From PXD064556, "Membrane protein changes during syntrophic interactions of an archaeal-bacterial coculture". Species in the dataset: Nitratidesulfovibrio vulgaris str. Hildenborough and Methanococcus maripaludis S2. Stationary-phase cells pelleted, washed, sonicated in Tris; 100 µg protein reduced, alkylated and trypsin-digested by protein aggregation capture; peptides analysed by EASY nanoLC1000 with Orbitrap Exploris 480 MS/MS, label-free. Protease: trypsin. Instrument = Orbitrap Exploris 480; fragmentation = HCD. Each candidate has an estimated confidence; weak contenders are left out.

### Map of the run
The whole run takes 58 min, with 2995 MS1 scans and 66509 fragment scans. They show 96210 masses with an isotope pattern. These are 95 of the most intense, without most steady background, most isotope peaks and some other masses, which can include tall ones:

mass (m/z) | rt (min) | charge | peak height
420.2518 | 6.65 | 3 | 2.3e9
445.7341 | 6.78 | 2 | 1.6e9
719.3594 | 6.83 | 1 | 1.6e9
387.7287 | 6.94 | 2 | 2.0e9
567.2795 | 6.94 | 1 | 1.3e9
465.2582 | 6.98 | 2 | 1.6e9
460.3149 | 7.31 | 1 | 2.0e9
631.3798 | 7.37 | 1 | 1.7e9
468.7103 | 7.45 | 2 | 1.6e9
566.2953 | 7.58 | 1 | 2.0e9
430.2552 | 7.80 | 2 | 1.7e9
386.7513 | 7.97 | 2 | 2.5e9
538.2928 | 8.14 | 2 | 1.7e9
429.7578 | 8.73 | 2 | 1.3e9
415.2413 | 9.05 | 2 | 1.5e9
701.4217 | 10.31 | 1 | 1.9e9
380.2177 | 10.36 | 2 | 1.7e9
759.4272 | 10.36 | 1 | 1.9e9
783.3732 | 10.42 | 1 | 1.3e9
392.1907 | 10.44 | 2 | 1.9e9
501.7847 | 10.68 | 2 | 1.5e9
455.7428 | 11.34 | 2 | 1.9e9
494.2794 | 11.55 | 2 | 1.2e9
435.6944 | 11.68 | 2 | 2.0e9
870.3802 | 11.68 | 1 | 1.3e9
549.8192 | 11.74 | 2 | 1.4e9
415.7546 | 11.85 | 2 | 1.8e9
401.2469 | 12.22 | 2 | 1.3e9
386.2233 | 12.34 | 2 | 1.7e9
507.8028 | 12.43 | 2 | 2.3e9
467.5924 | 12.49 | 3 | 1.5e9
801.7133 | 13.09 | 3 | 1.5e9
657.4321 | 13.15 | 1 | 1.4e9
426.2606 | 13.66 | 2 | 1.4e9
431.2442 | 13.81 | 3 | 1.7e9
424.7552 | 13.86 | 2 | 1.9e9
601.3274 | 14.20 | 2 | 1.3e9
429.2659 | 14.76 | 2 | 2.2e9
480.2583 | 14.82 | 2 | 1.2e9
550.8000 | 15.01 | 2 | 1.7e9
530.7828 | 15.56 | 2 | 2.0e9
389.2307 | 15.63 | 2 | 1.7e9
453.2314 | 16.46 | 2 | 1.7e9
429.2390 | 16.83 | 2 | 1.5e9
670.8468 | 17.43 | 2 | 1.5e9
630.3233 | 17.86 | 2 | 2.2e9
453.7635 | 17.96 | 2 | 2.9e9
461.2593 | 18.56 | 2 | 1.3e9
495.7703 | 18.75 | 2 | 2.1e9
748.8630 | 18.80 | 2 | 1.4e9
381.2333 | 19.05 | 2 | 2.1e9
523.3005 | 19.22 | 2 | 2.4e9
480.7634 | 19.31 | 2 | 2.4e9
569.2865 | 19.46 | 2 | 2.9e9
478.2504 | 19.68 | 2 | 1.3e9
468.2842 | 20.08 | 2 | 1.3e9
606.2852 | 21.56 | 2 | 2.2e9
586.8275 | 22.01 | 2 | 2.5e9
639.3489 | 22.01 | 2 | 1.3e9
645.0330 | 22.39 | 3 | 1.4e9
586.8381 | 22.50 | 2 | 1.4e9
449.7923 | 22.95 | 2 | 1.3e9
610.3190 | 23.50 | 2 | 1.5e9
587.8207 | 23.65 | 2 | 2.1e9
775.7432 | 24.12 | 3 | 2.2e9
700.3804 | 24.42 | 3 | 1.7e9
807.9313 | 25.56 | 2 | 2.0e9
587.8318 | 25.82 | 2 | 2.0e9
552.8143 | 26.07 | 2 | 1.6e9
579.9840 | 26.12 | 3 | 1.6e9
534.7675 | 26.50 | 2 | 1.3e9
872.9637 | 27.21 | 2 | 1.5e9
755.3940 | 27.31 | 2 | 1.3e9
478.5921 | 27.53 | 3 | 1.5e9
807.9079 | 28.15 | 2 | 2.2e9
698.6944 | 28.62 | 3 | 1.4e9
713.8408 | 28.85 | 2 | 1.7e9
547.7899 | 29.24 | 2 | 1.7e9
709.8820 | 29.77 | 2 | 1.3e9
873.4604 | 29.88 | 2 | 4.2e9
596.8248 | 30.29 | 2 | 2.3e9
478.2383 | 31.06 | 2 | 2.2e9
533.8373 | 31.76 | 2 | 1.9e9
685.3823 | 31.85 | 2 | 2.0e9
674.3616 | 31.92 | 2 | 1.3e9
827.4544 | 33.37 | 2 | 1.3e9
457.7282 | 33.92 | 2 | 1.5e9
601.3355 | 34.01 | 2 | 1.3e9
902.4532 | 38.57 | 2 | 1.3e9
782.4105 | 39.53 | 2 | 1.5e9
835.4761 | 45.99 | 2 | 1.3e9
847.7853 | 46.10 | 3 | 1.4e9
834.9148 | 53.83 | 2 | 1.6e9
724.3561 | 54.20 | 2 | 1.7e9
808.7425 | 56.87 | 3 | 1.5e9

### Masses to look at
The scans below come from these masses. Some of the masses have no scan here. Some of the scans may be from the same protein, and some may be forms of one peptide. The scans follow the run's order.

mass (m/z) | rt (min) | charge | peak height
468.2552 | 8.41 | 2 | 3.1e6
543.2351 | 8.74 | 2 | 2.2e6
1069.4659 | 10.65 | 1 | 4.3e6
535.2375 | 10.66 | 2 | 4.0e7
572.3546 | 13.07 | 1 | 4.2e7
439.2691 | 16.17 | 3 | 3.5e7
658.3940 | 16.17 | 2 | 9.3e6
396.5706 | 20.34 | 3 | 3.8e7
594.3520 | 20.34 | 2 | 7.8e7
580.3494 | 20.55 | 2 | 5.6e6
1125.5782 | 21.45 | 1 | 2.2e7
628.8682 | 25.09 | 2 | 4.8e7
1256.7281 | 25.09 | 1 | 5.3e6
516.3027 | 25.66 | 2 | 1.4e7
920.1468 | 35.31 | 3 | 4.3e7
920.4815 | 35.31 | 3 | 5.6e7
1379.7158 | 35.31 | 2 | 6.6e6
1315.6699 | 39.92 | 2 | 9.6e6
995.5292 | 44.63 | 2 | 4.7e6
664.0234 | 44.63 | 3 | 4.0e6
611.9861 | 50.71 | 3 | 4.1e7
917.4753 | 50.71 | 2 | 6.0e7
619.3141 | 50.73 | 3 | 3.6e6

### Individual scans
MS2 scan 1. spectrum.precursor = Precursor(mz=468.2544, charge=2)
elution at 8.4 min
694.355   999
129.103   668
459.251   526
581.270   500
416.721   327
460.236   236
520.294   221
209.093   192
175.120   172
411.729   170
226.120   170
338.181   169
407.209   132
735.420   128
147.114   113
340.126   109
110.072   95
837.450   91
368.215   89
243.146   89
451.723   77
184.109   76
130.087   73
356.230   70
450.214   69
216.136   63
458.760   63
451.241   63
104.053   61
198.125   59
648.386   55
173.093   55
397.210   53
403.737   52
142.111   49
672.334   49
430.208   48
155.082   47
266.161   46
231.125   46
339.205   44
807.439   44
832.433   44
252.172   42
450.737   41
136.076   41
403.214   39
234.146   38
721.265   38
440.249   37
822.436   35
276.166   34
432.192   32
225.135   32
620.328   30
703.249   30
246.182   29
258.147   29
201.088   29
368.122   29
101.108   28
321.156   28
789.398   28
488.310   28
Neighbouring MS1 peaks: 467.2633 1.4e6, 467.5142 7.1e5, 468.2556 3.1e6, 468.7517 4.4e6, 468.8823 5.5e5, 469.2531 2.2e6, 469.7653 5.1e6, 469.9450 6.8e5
Rank 1: EASKLMTR
Confidence in the match: near certain
Other candidates: none in contention
Protein: 3-oxoacyl-[acyl-carrier-protein] reductase (fabG, Q72CS7, Nitratidesulfovibrio vulgaris)
Interpreted peaks: K immonium = 101.108, M immonium = 104.053, a2 = 173.093, y1 = 175.120, b2 = 201.088, y2 = 276.166, y6++ = 368.215, y7++ = 403.737, y3 = 407.209, precursor-H2O++ = 459.251, y4 = 520.294, y5 = 648.386, y6 = 735.420

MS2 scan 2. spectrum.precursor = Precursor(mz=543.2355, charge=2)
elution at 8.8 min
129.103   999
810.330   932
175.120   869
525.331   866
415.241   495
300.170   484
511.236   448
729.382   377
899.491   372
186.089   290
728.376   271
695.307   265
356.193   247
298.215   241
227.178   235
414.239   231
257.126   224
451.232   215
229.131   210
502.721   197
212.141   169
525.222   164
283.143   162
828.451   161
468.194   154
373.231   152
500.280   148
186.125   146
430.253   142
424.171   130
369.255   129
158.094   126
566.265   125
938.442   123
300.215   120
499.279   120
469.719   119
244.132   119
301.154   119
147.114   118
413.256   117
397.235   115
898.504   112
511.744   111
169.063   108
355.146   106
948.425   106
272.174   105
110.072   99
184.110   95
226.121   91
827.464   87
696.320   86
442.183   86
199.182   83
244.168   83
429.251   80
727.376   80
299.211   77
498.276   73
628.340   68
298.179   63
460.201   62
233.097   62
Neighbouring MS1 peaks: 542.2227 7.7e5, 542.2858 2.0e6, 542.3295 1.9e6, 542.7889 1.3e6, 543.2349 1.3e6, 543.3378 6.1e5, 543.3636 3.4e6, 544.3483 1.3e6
Rank 1: M(ox)KDEDFER
Confidence in the match: near certain
Other candidates: none in contention
Protein: 3-oxoacyl-[acyl-carrier-protein] reductase (fabG, Q72CS7, Nitratidesulfovibrio vulgaris)
Interpreted peaks: y1-NH3 = 158.094, y1 = 175.120, b2-CH4SO = 212.141, y3 = 451.232, y7++ = 469.719, precursor-CH4SO++ = 511.236, y4 = 566.265, y5 = 695.307, y6 = 810.330, y7 = 938.442

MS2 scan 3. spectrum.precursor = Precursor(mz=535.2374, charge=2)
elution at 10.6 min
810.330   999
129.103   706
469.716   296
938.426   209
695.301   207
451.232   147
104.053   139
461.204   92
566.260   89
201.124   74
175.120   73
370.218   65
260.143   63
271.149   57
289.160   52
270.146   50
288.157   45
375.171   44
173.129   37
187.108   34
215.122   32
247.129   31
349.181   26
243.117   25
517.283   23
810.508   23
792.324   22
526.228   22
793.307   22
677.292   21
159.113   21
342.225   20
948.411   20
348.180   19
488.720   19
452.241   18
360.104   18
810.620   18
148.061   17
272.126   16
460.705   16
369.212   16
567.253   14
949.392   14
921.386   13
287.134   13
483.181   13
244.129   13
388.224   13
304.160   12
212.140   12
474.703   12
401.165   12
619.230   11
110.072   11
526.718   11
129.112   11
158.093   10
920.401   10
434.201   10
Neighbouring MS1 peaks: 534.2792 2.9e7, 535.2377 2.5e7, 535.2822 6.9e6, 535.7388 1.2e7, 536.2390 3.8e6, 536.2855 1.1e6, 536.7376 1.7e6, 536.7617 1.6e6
Against scan 2, the neutral mass is about 16.00 Da lighter. Recurring here: scan 2's y1, y3, y4, y5, y6, y7 and y7++.
Rank 1: MKDEDFER
Confidence in the match: near certain
Other candidates: none in contention
Protein: 3-oxoacyl-[acyl-carrier-protein] reductase (fabG, Q72CS7, Nitratidesulfovibrio vulgaris)
Interpreted peaks: M immonium = 104.053, R immonium = 129.112, y1-NH3 = 158.093, y1 = 175.120, b2-NH3 = 243.117, internal-KD = 244.129, b2 = 260.143, y2-NH3 = 287.134, y2 = 304.160, internal-DED = 360.104, b3 = 375.171, y3-NH3 = 434.201, y3 = 451.232, y7-NH3++ = 461.204, y7++ = 469.716, precursor-H2O++ = 526.228, y4 = 566.260, y5-H2O = 677.292, y5 = 695.301, y6-H2O = 792.324, y6-NH3 = 793.307, y6 = 810.330, y7 = 938.426

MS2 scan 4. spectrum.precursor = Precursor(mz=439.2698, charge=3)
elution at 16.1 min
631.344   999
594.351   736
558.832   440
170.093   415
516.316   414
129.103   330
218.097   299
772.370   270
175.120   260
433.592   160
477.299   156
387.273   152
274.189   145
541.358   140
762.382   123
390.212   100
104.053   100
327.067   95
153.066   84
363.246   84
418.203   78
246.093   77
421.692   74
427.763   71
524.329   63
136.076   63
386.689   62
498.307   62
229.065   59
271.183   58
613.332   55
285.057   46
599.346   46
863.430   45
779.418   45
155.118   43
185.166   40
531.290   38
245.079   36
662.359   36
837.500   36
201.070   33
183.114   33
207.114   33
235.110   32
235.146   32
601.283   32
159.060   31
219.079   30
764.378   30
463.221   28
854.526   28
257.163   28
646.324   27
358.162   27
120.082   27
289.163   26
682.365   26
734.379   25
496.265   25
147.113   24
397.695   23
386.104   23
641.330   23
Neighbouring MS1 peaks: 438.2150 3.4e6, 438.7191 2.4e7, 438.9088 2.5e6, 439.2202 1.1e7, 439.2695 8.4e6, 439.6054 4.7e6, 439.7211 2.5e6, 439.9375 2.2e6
Rank 1: KAYVEAIPLRR
Confidence in the match: near certain
Other candidates: none in contention
Protein: 3-oxoacyl-[acyl-carrier-protein] reductase (fabG, Q72CS7, Nitratidesulfovibrio vulgaris)
Interpreted peaks: Y immonium = 136.076, y1 = 175.120, b2-NH3 = 183.114, y4++ = 271.183, y6++ = 363.246, y7++ = 427.763, precursor-NH3+++ = 433.592, internal-AYVE = 463.221, y8++ = 477.299, y4-NH3 = 524.329, y4 = 541.358, y9++ = 558.832, y10++ = 594.351, b6 = 662.359, y7-NH3 = 837.500, y7 = 854.526
Looks chimeric with: NMDEIVR (2+), giving b2 = 246.093, y2 = 274.189, y3 = 387.273, y4 = 516.316, y5 = 631.344, y6 = 762.382

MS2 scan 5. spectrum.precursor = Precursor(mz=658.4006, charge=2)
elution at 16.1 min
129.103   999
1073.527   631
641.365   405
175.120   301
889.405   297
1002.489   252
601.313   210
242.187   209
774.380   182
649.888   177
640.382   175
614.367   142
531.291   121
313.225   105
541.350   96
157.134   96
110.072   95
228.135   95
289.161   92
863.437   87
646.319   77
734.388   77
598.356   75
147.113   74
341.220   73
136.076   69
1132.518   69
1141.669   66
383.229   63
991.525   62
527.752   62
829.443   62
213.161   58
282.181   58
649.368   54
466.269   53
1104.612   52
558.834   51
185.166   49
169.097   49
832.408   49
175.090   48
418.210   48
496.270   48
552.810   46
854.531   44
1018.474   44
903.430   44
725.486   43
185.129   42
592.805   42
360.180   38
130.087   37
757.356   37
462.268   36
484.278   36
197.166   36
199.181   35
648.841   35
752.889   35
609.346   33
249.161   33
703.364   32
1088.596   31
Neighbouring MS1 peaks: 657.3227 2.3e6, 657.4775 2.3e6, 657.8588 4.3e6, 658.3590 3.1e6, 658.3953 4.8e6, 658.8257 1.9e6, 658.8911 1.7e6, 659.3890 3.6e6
The same neutral mass as scan 4, at another charge and at about the same time. Recurring here: that scan's y1, y4, y7 and y9++.
Rank 1: KAYVEAIPLRR
Confidence in the match: very likely
Other candidates: none in contention
Protein: 3-oxoacyl-[acyl-carrier-protein] reductase (fabG, Q72CS7, Nitratidesulfovibrio vulgaris)
Interpreted peaks: Y immonium = 136.076, y1 = 175.120, b4 = 462.268, b9-H2O++ = 484.278, y4 = 541.350, y9++ = 558.834, precursor-NH3++ = 649.888, y6 = 725.486, y7 = 854.531, b10 = 1141.669

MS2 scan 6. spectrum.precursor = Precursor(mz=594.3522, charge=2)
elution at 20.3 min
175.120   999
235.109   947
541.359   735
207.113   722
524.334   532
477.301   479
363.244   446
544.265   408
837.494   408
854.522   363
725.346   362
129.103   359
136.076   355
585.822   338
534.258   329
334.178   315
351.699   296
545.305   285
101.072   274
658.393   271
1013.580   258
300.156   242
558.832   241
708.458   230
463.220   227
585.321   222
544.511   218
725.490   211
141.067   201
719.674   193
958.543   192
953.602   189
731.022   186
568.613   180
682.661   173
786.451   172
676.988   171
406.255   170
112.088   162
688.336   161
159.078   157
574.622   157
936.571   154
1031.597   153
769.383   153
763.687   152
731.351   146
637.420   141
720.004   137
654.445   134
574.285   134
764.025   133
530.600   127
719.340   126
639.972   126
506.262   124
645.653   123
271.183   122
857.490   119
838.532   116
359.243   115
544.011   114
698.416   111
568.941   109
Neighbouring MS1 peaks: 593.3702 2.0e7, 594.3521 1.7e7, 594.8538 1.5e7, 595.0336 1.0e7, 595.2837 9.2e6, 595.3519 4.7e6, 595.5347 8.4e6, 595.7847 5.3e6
Against scan 5, this peptide measures about 128.10 Da lighter. Recurring here: that scan's y1, y4, y7 and y9++. Moved by the same mass: that scan's b4 to 334.178 (b3 here), b10 to 1013.580 (b9 here).
Rank 1: AYVEAIPLRR
Confidence in the match: near certain
Other candidates: none in contention
Protein: 3-oxoacyl-[acyl-carrier-protein] reductase (fabG, Q72CS7, Nitratidesulfovibrio vulgaris)
Interpreted peaks: R-NH3 immonium = 112.088, Y immonium = 136.076, y1 = 175.120, a2 = 207.113, b2 = 235.109, internal-VEA = 300.156, b3 = 334.178, y6++ = 363.244, b4 = 463.220, y8++ = 477.301, a5 = 506.262, y4-NH3 = 524.334, b5 = 534.258, y4 = 541.359, y9++ = 558.832, y5-NH3 = 637.420, y5 = 654.445, y6-NH3 = 708.458, y7-NH3 = 837.494, y7 = 854.522, y8-NH3 = 936.571, y8 = 953.602, b9 = 1013.580
Looks chimeric with: QTTAQIADAIR (2+), giving y3 = 359.243, y5 = 545.305, y6 = 658.393, y7 = 786.451, y8 = 857.490

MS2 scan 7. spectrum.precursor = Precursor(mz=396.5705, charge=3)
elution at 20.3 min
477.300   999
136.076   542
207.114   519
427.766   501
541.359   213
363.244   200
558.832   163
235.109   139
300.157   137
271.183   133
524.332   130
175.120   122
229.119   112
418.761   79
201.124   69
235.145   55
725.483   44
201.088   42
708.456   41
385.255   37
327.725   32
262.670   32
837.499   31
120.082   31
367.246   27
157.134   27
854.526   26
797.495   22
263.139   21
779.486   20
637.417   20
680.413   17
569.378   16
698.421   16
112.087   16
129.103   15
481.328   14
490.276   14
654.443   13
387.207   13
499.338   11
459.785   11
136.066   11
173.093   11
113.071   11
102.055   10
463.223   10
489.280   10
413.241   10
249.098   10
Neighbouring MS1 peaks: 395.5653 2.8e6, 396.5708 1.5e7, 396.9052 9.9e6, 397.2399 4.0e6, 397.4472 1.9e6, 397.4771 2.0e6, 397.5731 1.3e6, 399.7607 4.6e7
The same neutral mass as scan 6, in a different charge state and at about the same time. The peaks in common include scan 6's b4, y1, y4, y5, y6++, y7, y8++ and y9++.
Rank 1: AYVEAIPLRR
Confidence in the match: near certain
Other candidates: none in contention
Protein: 3-oxoacyl-[acyl-carrier-protein] reductase (fabG, Q72CS7, Nitratidesulfovibrio vulgaris)
Interpreted peaks: E immonium = 102.055, R-NH3 immonium = 112.087, Y immonium = 136.076, internal-EA-CO = 173.093, y1 = 175.120, internal-EA = 201.088, internal-VE-CO = 201.124, a2 = 207.114, internal-VE = 229.119, b2 = 235.109, internal-YV-CO = 235.145, y4-NH3++ = 262.670, internal-YV = 263.139, y4++ = 271.183, internal-VEA = 300.157, y5++ = 327.725, y6++ = 363.244, internal-PLR = 367.246, internal-VEAI = 413.241, y7-H2O++ = 418.761, y7++ = 427.766, b4 = 463.223, y8++ = 477.300, y4-NH3 = 524.332, y4 = 541.359, y9++ = 558.832, y5-NH3 = 637.417, y5 = 654.443, y6-NH3 = 708.456, y6 = 725.483, y7-NH3 = 837.499, y7 = 854.526

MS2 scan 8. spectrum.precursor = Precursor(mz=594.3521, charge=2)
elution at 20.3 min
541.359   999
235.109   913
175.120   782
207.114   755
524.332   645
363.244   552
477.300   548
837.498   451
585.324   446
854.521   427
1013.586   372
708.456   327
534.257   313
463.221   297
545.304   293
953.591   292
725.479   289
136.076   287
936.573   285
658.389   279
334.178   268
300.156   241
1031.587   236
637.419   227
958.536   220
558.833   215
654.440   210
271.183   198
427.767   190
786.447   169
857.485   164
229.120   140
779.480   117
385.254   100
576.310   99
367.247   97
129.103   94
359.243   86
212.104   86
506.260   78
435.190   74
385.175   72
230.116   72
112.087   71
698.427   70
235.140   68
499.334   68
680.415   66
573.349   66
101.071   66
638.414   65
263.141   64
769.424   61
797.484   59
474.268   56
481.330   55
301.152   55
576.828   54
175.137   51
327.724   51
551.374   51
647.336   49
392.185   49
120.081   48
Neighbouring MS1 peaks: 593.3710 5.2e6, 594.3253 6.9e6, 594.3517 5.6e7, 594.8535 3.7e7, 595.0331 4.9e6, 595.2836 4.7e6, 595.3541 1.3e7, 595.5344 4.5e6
The same neutral mass as scan 7, at another charge and at about the same time. Shared peaks include scan 7's y5, y5++, y6, y6++, y7, y7++, y8++ and y9++.
Rank 1: AYVEAIPLRR
Confidence in the match: near certain
Other candidates: none in contention
Protein: 3-oxoacyl-[acyl-carrier-protein] reductase (fabG, Q72CS7, Nitratidesulfovibrio vulgaris)
Interpreted peaks: R-NH3 immonium = 112.087, Y immonium = 136.076, y1 = 175.120, a2 = 207.114, internal-VE = 229.120, b2 = 235.109, internal-YV = 263.141, internal-VEA = 300.156, y5++ = 327.724, b3 = 334.178, y6++ = 363.244, internal-PLR = 367.247, internal-YVE = 392.185, y7++ = 427.767, b4 = 463.221, y8++ = 477.300, a5 = 506.260, y4-NH3 = 524.332, b5 = 534.257, y4 = 541.359, y9++ = 558.833, y5-NH3 = 637.419, b6 = 647.336, y5 = 654.440, y6-NH3 = 708.456, y6 = 725.479, y7-NH3 = 837.498, y7 = 854.521, b8 = 857.485, y8-NH3 = 936.573, y8 = 953.591, b9 = 1013.586
Looks chimeric with: QTTAQIADAIR (2+), giving b2 = 230.116, y3 = 359.243, y4 = 474.268, y5 = 545.304, y6 = 658.389, y7 = 786.447, y9 = 958.536

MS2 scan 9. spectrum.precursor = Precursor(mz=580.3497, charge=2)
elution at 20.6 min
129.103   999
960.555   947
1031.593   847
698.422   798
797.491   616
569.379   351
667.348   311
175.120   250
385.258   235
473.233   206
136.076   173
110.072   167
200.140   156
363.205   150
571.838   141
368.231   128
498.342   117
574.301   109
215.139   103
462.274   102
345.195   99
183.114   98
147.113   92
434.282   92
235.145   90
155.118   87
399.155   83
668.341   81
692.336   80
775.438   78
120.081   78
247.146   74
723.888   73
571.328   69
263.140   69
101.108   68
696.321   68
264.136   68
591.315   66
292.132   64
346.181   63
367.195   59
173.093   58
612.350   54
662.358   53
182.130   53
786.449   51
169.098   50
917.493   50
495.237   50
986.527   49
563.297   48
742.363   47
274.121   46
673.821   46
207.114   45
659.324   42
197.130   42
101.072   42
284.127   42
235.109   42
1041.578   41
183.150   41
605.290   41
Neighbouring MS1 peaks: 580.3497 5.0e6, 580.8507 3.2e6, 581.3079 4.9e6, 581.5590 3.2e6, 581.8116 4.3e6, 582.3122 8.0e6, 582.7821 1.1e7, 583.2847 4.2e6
Relative to scan 5, the neutral mass is about 156.10 Da lighter. Shared peaks include that scan's b4 and y1. Shifted by that mass: that scan's y4 to 385.258 (y3 here), y6 to 569.379 (y5 here), y7 to 698.422 (y6 here).
Rank 1: KAYVEAIPLR
Confidence in the match: near certain
Other candidates: none in contention
Protein: 3-oxoacyl-[acyl-carrier-protein] reductase (fabG, Q72CS7, Nitratidesulfovibrio vulgaris)
Interpreted peaks: a1 = 101.108, Y immonium = 136.076, y1 = 175.120, b2-H2O = 182.130, b2-NH3 = 183.114, b2 = 200.140, internal-AY-CO = 207.114, internal-AY = 235.109, internal-YV-CO = 235.145, internal-YV = 263.140, b3-H2O = 345.195, b3-NH3 = 346.181, b3 = 363.205, y3-NH3 = 368.231, y3 = 385.258, b4 = 462.274, y4 = 498.342, y5 = 569.379, precursor-NH3++ = 571.838, b5 = 591.315, b6 = 662.358, y6 = 698.422, b7 = 775.438, y7 = 797.491, y8 = 960.555, y9 = 1031.593

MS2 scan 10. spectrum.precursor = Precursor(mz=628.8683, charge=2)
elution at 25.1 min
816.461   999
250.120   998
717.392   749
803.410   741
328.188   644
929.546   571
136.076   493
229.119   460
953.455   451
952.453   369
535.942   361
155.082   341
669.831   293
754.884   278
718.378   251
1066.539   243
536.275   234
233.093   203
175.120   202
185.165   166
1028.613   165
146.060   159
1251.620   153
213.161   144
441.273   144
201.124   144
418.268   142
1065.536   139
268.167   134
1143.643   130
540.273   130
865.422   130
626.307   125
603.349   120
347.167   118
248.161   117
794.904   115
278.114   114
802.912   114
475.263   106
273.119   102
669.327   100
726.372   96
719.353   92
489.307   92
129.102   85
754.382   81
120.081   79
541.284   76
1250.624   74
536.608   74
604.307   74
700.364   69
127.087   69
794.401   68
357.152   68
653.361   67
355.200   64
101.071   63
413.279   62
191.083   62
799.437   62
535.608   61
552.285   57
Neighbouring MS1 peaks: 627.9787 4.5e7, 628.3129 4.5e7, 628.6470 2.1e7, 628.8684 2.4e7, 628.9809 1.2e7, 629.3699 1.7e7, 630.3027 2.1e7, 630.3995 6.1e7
Rank 1: LDVLVNNAGITK
Confidence in the match: near certain
Other candidates: none in contention
Protein: 3-oxoacyl-[acyl-carrier-protein] reductase (fabG, Q72CS7, Nitratidesulfovibrio vulgaris)
Interpreted peaks: y1-H2O = 129.102, a2 = 201.124, b2 = 229.119, y2 = 248.161, b3 = 328.188, internal-NNAG = 357.152, a4 = 413.279, y4 = 418.268, b4 = 441.273, y5 = 489.307, y6 = 603.349, y7-NH3 = 700.364, y7 = 717.392, y8-NH3 = 799.437, y8 = 816.461, y9 = 929.546, y10 = 1028.613, y11 = 1143.643
Looks chimeric with: NYPGLSGQISFNEKGDR (3+), giving y1 = 175.120, b2 = 278.114, y3 = 347.167, y4 = 475.263, y5 = 604.307, y7 = 865.422, y8 = 952.453, y9 = 1065.536, y11 = 1250.624

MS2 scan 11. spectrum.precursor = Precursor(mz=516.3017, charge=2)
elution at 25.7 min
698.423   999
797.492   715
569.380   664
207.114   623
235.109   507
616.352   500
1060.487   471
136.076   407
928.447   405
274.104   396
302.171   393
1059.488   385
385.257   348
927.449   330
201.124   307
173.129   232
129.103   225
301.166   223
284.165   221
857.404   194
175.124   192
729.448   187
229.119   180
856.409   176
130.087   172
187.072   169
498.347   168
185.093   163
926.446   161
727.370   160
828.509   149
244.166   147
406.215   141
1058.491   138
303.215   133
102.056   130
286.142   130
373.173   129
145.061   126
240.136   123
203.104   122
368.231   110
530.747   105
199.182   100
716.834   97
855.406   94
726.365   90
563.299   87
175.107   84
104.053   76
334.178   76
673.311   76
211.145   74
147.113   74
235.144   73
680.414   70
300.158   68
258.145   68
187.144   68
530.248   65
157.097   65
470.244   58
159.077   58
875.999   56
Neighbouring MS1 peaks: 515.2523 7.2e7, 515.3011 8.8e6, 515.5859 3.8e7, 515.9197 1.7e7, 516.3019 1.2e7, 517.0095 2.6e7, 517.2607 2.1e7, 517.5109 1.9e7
Relative to scan 9, the neutral mass is about 128.10 Da lighter. Recurring here: scan 9's y3, y4, y5, y6 and y7. Shifted by that mass: that scan's b3 to 235.109 (b2 here), b4 to 334.178 (b3 here).
Rank 1: AYVEAIPLR
Confidence in the match: near certain
Other candidates: none in contention
Protein: 3-oxoacyl-[acyl-carrier-protein] reductase (fabG, Q72CS7, Nitratidesulfovibrio vulgaris)
Interpreted peaks: E immonium = 102.056, Y immonium = 136.076, a2 = 207.114, b2 = 235.109, internal-VEA = 300.158, b3 = 334.178, y3-NH3 = 368.231, y3 = 385.257, y4 = 498.347, y5 = 569.380, y6-H2O = 680.414, y6 = 698.423, y7 = 797.492
Looks chimeric with: ISGEVMAEYMEKR (3+), giving b2 = 201.124, b3 = 258.145, y2 = 303.215, y4 = 563.299, y5 = 726.365, y6 = 855.406, y7 = 926.446

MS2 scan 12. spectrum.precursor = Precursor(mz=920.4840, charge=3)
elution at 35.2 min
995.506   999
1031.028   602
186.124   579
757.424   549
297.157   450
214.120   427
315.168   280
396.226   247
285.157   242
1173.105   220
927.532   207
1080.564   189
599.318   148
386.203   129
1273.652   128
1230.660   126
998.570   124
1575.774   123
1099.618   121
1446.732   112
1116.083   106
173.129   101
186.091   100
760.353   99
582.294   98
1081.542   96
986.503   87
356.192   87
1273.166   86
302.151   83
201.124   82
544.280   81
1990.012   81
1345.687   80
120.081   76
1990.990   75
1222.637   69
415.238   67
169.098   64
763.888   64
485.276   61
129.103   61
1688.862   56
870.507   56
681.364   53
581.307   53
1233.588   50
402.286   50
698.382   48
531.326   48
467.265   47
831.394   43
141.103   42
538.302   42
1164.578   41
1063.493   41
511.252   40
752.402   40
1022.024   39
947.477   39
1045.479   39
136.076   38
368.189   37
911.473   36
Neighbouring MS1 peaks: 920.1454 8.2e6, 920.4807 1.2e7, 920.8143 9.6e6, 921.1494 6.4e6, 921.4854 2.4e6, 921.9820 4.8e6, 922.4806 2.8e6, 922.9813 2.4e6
Rank 1: NVTVNAVAPGFIETDMTAGLPEEVRK isolated at M+1
Confidence in the match: near certain
Other candidates: none in contention
Protein: 3-oxoacyl-[acyl-carrier-protein] reductase (fabG, Q72CS7, Nitratidesulfovibrio vulgaris)
Interpreted peaks: F immonium = 120.081, y1-H2O = 129.103, internal-AP-CO = 141.103, internal-AP = 169.098, internal-VT-CO = 173.129, a2 = 186.124, internal-VT = 201.124, b2 = 214.120, internal-VNA = 285.157, b3-H2O = 297.157, internal-PGF = 302.151, b3 = 315.168, internal-NAVA = 356.192, internal-TVNA = 386.203, b4-H2O = 396.226, y3 = 402.286, internal-PGFI = 415.238, b5-NH3 = 511.252, y4 = 531.326, internal-PGFIE = 544.280, b6-H2O = 581.307, b6-NH3 = 582.294, b6 = 599.318, b7-NH3 = 681.364, b7 = 698.382, b8-NH3 = 752.402, y6 = 757.424, y7 = 870.507, y8 = 927.532, y18-H2O++ = 986.503, y18++ = 995.506, y9 = 998.570, y19-H2O++ = 1022.024, y19++ = 1031.028, y20++ = 1080.564, y10 = 1099.618, y21++ = 1116.083, y22-NH3++ = 1164.578, y22++ = 1173.105, y23++ = 1222.637, y11 = 1230.660, y24++ = 1273.166, y12 = 1345.687, y13 = 1446.732, y14 = 1575.774, y15 = 1688.862, y18 = 1990.012

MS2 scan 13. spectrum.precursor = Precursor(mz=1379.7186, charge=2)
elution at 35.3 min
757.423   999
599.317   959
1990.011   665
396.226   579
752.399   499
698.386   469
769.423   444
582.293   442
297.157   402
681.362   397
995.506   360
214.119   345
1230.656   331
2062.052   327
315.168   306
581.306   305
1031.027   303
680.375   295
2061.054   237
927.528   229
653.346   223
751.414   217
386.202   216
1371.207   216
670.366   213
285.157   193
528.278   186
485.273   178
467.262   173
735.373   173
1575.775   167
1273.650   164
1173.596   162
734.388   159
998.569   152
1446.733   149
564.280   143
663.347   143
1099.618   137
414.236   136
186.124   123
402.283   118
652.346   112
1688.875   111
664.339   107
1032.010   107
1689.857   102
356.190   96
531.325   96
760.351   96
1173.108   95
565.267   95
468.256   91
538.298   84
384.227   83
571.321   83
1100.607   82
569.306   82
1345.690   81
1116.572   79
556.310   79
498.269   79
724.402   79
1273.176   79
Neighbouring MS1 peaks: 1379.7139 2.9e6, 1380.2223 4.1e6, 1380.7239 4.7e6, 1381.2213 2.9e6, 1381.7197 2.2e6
Rank 1: NVTVNAVAPGFIETDMTAGLPEEVRK
Confidence in the match: near certain
Other candidates: none in contention
Protein: 3-oxoacyl-[acyl-carrier-protein] reductase (fabG, Q72CS7, Nitratidesulfovibrio vulgaris)
Interpreted peaks: a2 = 186.124, b2 = 214.119, internal-VNA = 285.157, b3-H2O = 297.157, b3 = 315.168, internal-VNAV = 384.227, internal-TVNA = 386.202, b4-H2O = 396.226, y3 = 402.283, b4 = 414.236, b5 = 528.278, y4 = 531.325, a6 = 571.321, b6-H2O = 581.306, b6-NH3 = 582.293, b6 = 599.317, b7-H2O = 680.375, b7-NH3 = 681.362, b7 = 698.386, b8-H2O = 751.414, b8-NH3 = 752.399, y6 = 757.423, b8 = 769.423, y8 = 927.528, y18++ = 995.506, y9 = 998.569, y19++ = 1031.027, y10 = 1099.618, y22++ = 1173.108, y11 = 1230.656, y12 = 1345.690, precursor-NH3++ = 1371.207, y13 = 1446.733, y14 = 1575.775, y18 = 1990.011, y19 = 2061.054, y19 iso1 = 2062.052

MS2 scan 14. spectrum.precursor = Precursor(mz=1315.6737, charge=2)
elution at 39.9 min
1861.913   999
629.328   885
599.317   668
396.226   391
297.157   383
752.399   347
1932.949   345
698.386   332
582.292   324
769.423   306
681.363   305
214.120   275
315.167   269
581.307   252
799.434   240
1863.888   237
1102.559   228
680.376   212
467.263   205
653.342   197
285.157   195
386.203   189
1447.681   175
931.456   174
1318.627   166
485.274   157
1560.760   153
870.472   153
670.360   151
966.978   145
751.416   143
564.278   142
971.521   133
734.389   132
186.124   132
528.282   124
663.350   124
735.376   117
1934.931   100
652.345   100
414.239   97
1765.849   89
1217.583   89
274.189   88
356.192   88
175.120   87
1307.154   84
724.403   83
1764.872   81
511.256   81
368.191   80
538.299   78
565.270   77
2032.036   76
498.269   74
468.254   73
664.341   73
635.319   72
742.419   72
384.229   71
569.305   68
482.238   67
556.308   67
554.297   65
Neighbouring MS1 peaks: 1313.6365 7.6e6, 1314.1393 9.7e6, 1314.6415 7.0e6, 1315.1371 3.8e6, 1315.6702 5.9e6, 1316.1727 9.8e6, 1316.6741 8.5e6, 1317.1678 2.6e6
Against scan 13, the neutral mass is about 128.09 Da lighter. Shared peaks include that scan's b2, b3, b4, b5, b6, b7 and b8. Shifted by that mass: that scan's y3 to 274.189 (y2 here), y6 to 629.328 (y5 here), y8 to 799.434 (y7 here), y9 to 870.472 (y8 here), y10 to 971.521 (y9 here).
Rank 1: NVTVNAVAPGFIETDMTAGLPEEVR
Confidence in the match: near certain
Other candidates: none in contention
Protein: 3-oxoacyl-[acyl-carrier-protein] reductase (fabG, Q72CS7, Nitratidesulfovibrio vulgaris)
Interpreted peaks: y1 = 175.120, a2 = 186.124, b2 = 214.120, y2 = 274.189, internal-VNA = 285.157, b3-H2O = 297.157, b3 = 315.167, internal-NAVA = 356.192, internal-VNAV = 384.229, y3-NH3 = 386.203, b4-H2O = 396.226, b4 = 414.239, b5-NH3 = 511.256, b5 = 528.282, b6-H2O = 581.307, b6-NH3 = 582.292, b6 = 599.317, y5 = 629.328, b7-H2O = 680.376, b7-NH3 = 681.363, b7 = 698.386, y6-H2O = 724.403, y6 = 742.419, b8-H2O = 751.416, b8-NH3 = 752.399, b8 = 769.423, y7 = 799.434, y8 = 870.472, y17++ = 931.456, y18++ = 966.978, y9 = 971.521, y10 = 1102.559, y11 = 1217.583, precursor-NH3++ = 1307.154, y12 = 1318.627, y13 = 1447.681, y14 = 1560.760, y16 = 1764.872, y17 = 1861.913, y18 = 1932.949

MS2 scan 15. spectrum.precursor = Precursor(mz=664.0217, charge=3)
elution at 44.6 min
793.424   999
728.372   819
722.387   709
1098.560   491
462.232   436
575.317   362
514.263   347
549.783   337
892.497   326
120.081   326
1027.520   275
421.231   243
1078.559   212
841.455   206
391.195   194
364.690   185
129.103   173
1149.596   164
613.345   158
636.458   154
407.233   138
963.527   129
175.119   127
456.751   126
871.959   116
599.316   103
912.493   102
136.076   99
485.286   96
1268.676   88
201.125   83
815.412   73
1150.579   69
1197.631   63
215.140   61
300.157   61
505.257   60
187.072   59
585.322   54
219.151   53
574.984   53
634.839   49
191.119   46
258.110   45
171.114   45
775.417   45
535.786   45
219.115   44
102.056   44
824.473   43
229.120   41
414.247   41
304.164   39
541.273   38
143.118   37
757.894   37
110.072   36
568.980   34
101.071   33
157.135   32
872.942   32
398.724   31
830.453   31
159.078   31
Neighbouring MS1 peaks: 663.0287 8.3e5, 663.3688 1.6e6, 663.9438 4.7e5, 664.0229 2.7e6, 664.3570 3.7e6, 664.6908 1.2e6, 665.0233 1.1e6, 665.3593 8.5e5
Rank 1: RLGSAQDIADAVAFLASER
Confidence in the match: near certain
Other candidates: none in contention
Protein: 3-oxoacyl-[acyl-carrier-protein] reductase (fabG, Q72CS7, Nitratidesulfovibrio vulgaris)
Interpreted peaks: Q immonium = 101.071, E immonium = 102.056, F immonium = 120.081, internal-LG-CO = 143.118, internal-SA = 159.078, internal-LG = 171.114, y1 = 175.119, internal-AD = 187.072, internal-AF-CO = 191.119, internal-DI-CO = 201.125, internal-AF = 219.115, internal-DI = 229.120, internal-ADA = 258.110, internal-DIA = 300.157, y2 = 304.164, b7++ = 364.690, y3 = 391.195, b4 = 414.247, b8++ = 421.231, b9++ = 456.751, y4 = 462.232, b5 = 485.286, b10-H2O++ = 505.257, b10++ = 514.263, b11-NH3++ = 541.273, b11++ = 549.783, y5 = 575.317, b12++ = 599.316, b6 = 613.345, b13++ = 634.839, y6 = 722.387, b7 = 728.372, y7-H2O = 775.417, y7 = 793.424, b8 = 841.455, y8 = 892.497, b9 = 912.493, y9 = 963.527, b10 = 1027.520, y10 = 1078.559, b11 = 1098.560, y11 = 1149.596, b12 = 1197.631, b13 = 1268.676

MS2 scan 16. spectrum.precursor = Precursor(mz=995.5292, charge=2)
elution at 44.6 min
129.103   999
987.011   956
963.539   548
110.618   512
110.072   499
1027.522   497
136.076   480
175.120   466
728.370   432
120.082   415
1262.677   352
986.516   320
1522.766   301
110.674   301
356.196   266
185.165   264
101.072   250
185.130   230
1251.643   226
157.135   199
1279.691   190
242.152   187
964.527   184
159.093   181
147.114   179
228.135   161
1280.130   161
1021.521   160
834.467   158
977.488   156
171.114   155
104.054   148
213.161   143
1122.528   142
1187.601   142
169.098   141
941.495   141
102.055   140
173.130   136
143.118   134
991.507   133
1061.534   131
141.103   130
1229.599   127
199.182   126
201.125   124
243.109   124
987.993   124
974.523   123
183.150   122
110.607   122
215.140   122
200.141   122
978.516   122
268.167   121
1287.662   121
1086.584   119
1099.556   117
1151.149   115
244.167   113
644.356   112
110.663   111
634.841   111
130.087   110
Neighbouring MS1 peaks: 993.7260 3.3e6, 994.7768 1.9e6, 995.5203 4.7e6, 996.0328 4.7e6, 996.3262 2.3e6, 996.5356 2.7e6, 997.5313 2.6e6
Same neutral mass as scan 15, in a different charge state and at about the same time. Recurring here: scan 15's b7, b10, b13++, y1 and y9.
Rank 1: RLGSAQDIADAVAFLASER
Confidence in the match: toss-up
Other candidates: none in contention
Protein: 3-oxoacyl-[acyl-carrier-protein] reductase (fabG, Q72CS7, Nitratidesulfovibrio vulgaris), if the peptide is right
Interpreted peaks: Q immonium = 101.072, E immonium = 102.055, F immonium = 120.082, y1 = 175.120, internal-AVA = 242.152, b13++ = 634.841, b7 = 728.370, y9 = 963.539, precursor-H2O++ = 986.516, precursor-NH3++ = 987.011, b10 = 1027.522, y10-NH3 = 1061.534, b13-NH3 = 1251.643, y12 = 1262.677

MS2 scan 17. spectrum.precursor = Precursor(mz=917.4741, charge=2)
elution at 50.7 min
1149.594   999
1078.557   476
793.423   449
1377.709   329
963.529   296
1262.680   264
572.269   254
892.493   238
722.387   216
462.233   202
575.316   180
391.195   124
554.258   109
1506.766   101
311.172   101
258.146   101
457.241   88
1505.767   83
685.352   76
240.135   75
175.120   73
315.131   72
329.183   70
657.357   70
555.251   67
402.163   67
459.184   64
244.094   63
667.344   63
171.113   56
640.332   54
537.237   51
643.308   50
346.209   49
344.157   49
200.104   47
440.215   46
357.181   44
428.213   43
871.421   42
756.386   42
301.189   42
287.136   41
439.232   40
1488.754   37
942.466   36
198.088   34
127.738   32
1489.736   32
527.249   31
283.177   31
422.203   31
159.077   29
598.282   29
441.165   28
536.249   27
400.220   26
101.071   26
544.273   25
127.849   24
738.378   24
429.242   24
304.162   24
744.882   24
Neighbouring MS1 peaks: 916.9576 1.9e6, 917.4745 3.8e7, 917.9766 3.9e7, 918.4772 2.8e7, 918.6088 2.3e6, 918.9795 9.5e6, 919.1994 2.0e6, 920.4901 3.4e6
Relative to scan 15, the neutral mass is about 156.11 Da lighter. Recurring here: that scan's y4, y5, y6, y7, y8, y9, y10 and y11. Moved by the same mass: that scan's b5 to 329.183 (b4 here), b6 to 457.241 (b5 here), b7 to 572.269 (b6 here), b8 to 685.352 (b7 here), b9 to 756.386 (b8 here).
Rank 1: LGSAQDIADAVAFLASER
Confidence in the match: near certain
Other candidates: none in contention
Protein: 3-oxoacyl-[acyl-carrier-protein] reductase (fabG, Q72CS7, Nitratidesulfovibrio vulgaris)
Interpreted peaks: Q immonium = 101.071, internal-SA = 159.077, b2 = 171.113, y1 = 175.120, internal-AQ = 200.104, b3-H2O = 240.135, internal-QD = 244.094, b3 = 258.146, y2-NH3 = 287.136, a4 = 301.189, y2 = 304.162, b4-H2O = 311.172, internal-AQD = 315.131, b4 = 329.183, internal-GSAQ = 344.157, internal-QDI = 357.181, y3 = 391.195, internal-SAQD = 402.163, internal-AQDI = 428.213, b5-H2O = 439.232, b5-NH3 = 440.215, b5 = 457.241, y4 = 462.233, a6 = 544.273, b6-H2O = 554.258, b6 = 572.269, y5 = 575.316, a7 = 657.357, b7-H2O = 667.344, b7 = 685.352, y6 = 722.387, b8-H2O = 738.378, b8 = 756.386, y7 = 793.423, b9 = 871.421, y8 = 892.493, y9 = 963.529, y10 = 1078.557, y11 = 1149.594, y12 = 1262.680, y13 = 1377.709, y14 = 1505.767, y14 iso1 = 1506.766

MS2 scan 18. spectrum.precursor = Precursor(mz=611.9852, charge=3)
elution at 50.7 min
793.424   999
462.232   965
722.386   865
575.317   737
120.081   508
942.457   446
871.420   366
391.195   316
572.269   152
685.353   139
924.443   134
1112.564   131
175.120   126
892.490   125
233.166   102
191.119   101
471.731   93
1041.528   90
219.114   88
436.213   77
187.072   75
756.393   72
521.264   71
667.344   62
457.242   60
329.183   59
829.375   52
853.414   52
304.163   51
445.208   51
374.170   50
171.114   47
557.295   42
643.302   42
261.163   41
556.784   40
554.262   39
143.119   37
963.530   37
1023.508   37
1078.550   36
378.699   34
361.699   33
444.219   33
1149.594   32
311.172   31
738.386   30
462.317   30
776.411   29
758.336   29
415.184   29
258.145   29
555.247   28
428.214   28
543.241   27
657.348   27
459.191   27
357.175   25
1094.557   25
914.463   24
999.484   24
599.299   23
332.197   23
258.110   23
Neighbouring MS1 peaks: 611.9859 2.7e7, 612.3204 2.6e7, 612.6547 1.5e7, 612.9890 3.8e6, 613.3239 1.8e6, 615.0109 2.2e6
The same neutral mass as scan 17, in a different charge state and at about the same time. Shared peaks include scan 17's y4, y5, y6, y7, y8, y9, y10 and y11.
Rank 1: LGSAQDIADAVAFLASER
Confidence in the match: near certain
Other candidates: none in contention
Protein: 3-oxoacyl-[acyl-carrier-protein] reductase (fabG, Q72CS7, Nitratidesulfovibrio vulgaris)
Interpreted peaks: F immonium = 120.081, a2 = 143.119, b2 = 171.114, y1 = 175.120, internal-AD = 187.072, internal-AF-CO = 191.119, internal-AF = 219.114, internal-FL-CO = 233.166, internal-ADA = 258.110, b3 = 258.145, internal-FL = 261.163, y2 = 304.163, b4-H2O = 311.172, b4 = 329.183, internal-AFL = 332.197, y6++ = 361.699, y3-NH3 = 374.170, y3 = 391.195, internal-DIAD = 415.184, internal-AQDI = 428.214, y4-H2O = 444.219, y4-NH3 = 445.208, b5 = 457.242, y4 = 462.232, b6-H2O = 554.262, b6-NH3 = 555.247, b6 = 572.269, y5 = 575.317, b7-H2O = 667.344, b7 = 685.353, y6 = 722.386, b8-H2O = 738.386, b8 = 756.393, y7 = 793.424, b9-H2O = 853.414, b9 = 871.420, y8 = 892.490, a10 = 914.463, b10-H2O = 924.443, b10 = 942.457, y9 = 963.530, b11-H2O = 1023.508, b11 = 1041.528, y10 = 1078.550, b12-H2O = 1094.557, b12 = 1112.564, y11 = 1149.594

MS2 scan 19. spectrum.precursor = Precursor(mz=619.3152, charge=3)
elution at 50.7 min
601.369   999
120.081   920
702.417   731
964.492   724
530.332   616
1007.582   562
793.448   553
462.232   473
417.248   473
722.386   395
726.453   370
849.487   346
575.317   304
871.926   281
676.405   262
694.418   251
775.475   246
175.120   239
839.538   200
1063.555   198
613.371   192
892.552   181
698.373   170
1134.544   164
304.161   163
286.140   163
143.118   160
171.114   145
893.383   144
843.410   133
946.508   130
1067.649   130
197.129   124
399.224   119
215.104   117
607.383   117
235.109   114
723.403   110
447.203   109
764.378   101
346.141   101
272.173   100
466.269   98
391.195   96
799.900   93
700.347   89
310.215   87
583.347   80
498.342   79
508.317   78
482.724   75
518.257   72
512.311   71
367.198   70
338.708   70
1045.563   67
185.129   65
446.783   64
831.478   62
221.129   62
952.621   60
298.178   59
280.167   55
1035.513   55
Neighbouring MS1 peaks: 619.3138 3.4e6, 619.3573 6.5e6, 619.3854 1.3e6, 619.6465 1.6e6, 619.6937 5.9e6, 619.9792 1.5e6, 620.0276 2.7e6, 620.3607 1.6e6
Against scan 18, the neutral mass is about 21.99 Da heavier. Shared peaks include that scan's b2, y1, y2, y3, y4, y5 and y6. Shifted by that mass: scan 18's b12 to 1134.544.
Rank 1: LGSAQDIADAVAFLASER with a sodium ion in place of a proton (+21.982 Da) (unlocalised)
Confidence in the match: very likely
Other candidates: none in contention
Protein: 3-oxoacyl-[acyl-carrier-protein] reductase (fabG, Q72CS7, Nitratidesulfovibrio vulgaris)
Interpreted peaks: F immonium = 120.081, a2 = 143.118, b2 = 171.114, y1 = 175.120, y2 = 304.161, y3 = 391.195, y4 = 462.232, y5 = 575.317, y13++ = 700.347, y6 = 722.386, y14++ = 764.378, y15++ = 799.900, y16++ = 843.410, y17++ = 871.926, y9-NH3 = 946.508, b12 = 1134.544

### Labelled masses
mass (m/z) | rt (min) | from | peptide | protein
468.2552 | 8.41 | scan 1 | EASKLMTR | fabG
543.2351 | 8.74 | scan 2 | M(ox)KDEDFER | fabG
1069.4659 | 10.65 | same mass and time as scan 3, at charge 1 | MKDEDFER | fabG
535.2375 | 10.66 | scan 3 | MKDEDFER | fabG
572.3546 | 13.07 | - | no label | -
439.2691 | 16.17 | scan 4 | KAYVEAIPLRR | fabG
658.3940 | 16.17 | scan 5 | KAYVEAIPLRR | fabG
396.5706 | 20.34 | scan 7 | AYVEAIPLRR | fabG
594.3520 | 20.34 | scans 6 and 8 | AYVEAIPLRR | fabG
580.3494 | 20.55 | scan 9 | KAYVEAIPLR | fabG
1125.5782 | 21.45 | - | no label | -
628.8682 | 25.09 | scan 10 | LDVLVNNAGITK | fabG
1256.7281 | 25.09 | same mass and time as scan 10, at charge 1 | LDVLVNNAGITK | fabG
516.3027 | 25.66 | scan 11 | AYVEAIPLR | fabG
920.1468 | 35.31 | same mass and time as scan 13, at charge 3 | NVTVNAVAPGFIETDMTAGLPEEVRK | fabG
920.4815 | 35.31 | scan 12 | NVTVNAVAPGFIETDMTAGLPEEVRK isolated at M+1 | fabG
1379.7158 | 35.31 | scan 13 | NVTVNAVAPGFIETDMTAGLPEEVRK | fabG
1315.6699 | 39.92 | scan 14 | NVTVNAVAPGFIETDMTAGLPEEVR | fabG
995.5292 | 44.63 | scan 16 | RLGSAQDIADAVAFLASER (uncertain) | fabG, if the peptide is right
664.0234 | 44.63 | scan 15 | RLGSAQDIADAVAFLASER | fabG
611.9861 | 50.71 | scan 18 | LGSAQDIADAVAFLASER | fabG
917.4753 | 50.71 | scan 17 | LGSAQDIADAVAFLASER | fabG
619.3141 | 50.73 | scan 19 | LGSAQDIADAVAFLASER + a sodium ion in place of a proton (+21.982 Da) (site open) | fabG

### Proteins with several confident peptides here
- Scans 1, 2, 3, 4, 5, 6, 7, 8, 9, 10, 11, 12, 13, 14, 15, 17, 18 and 19: 11 peptides of 3-oxoacyl-[acyl-carrier-protein] reductase (fabG, Q72CS7, Nitratidesulfovibrio vulgaris). These scans cover residues 84-95, 102-109, 124-131 and 177-230 of its 247 residues. Scan 16 may belong here too.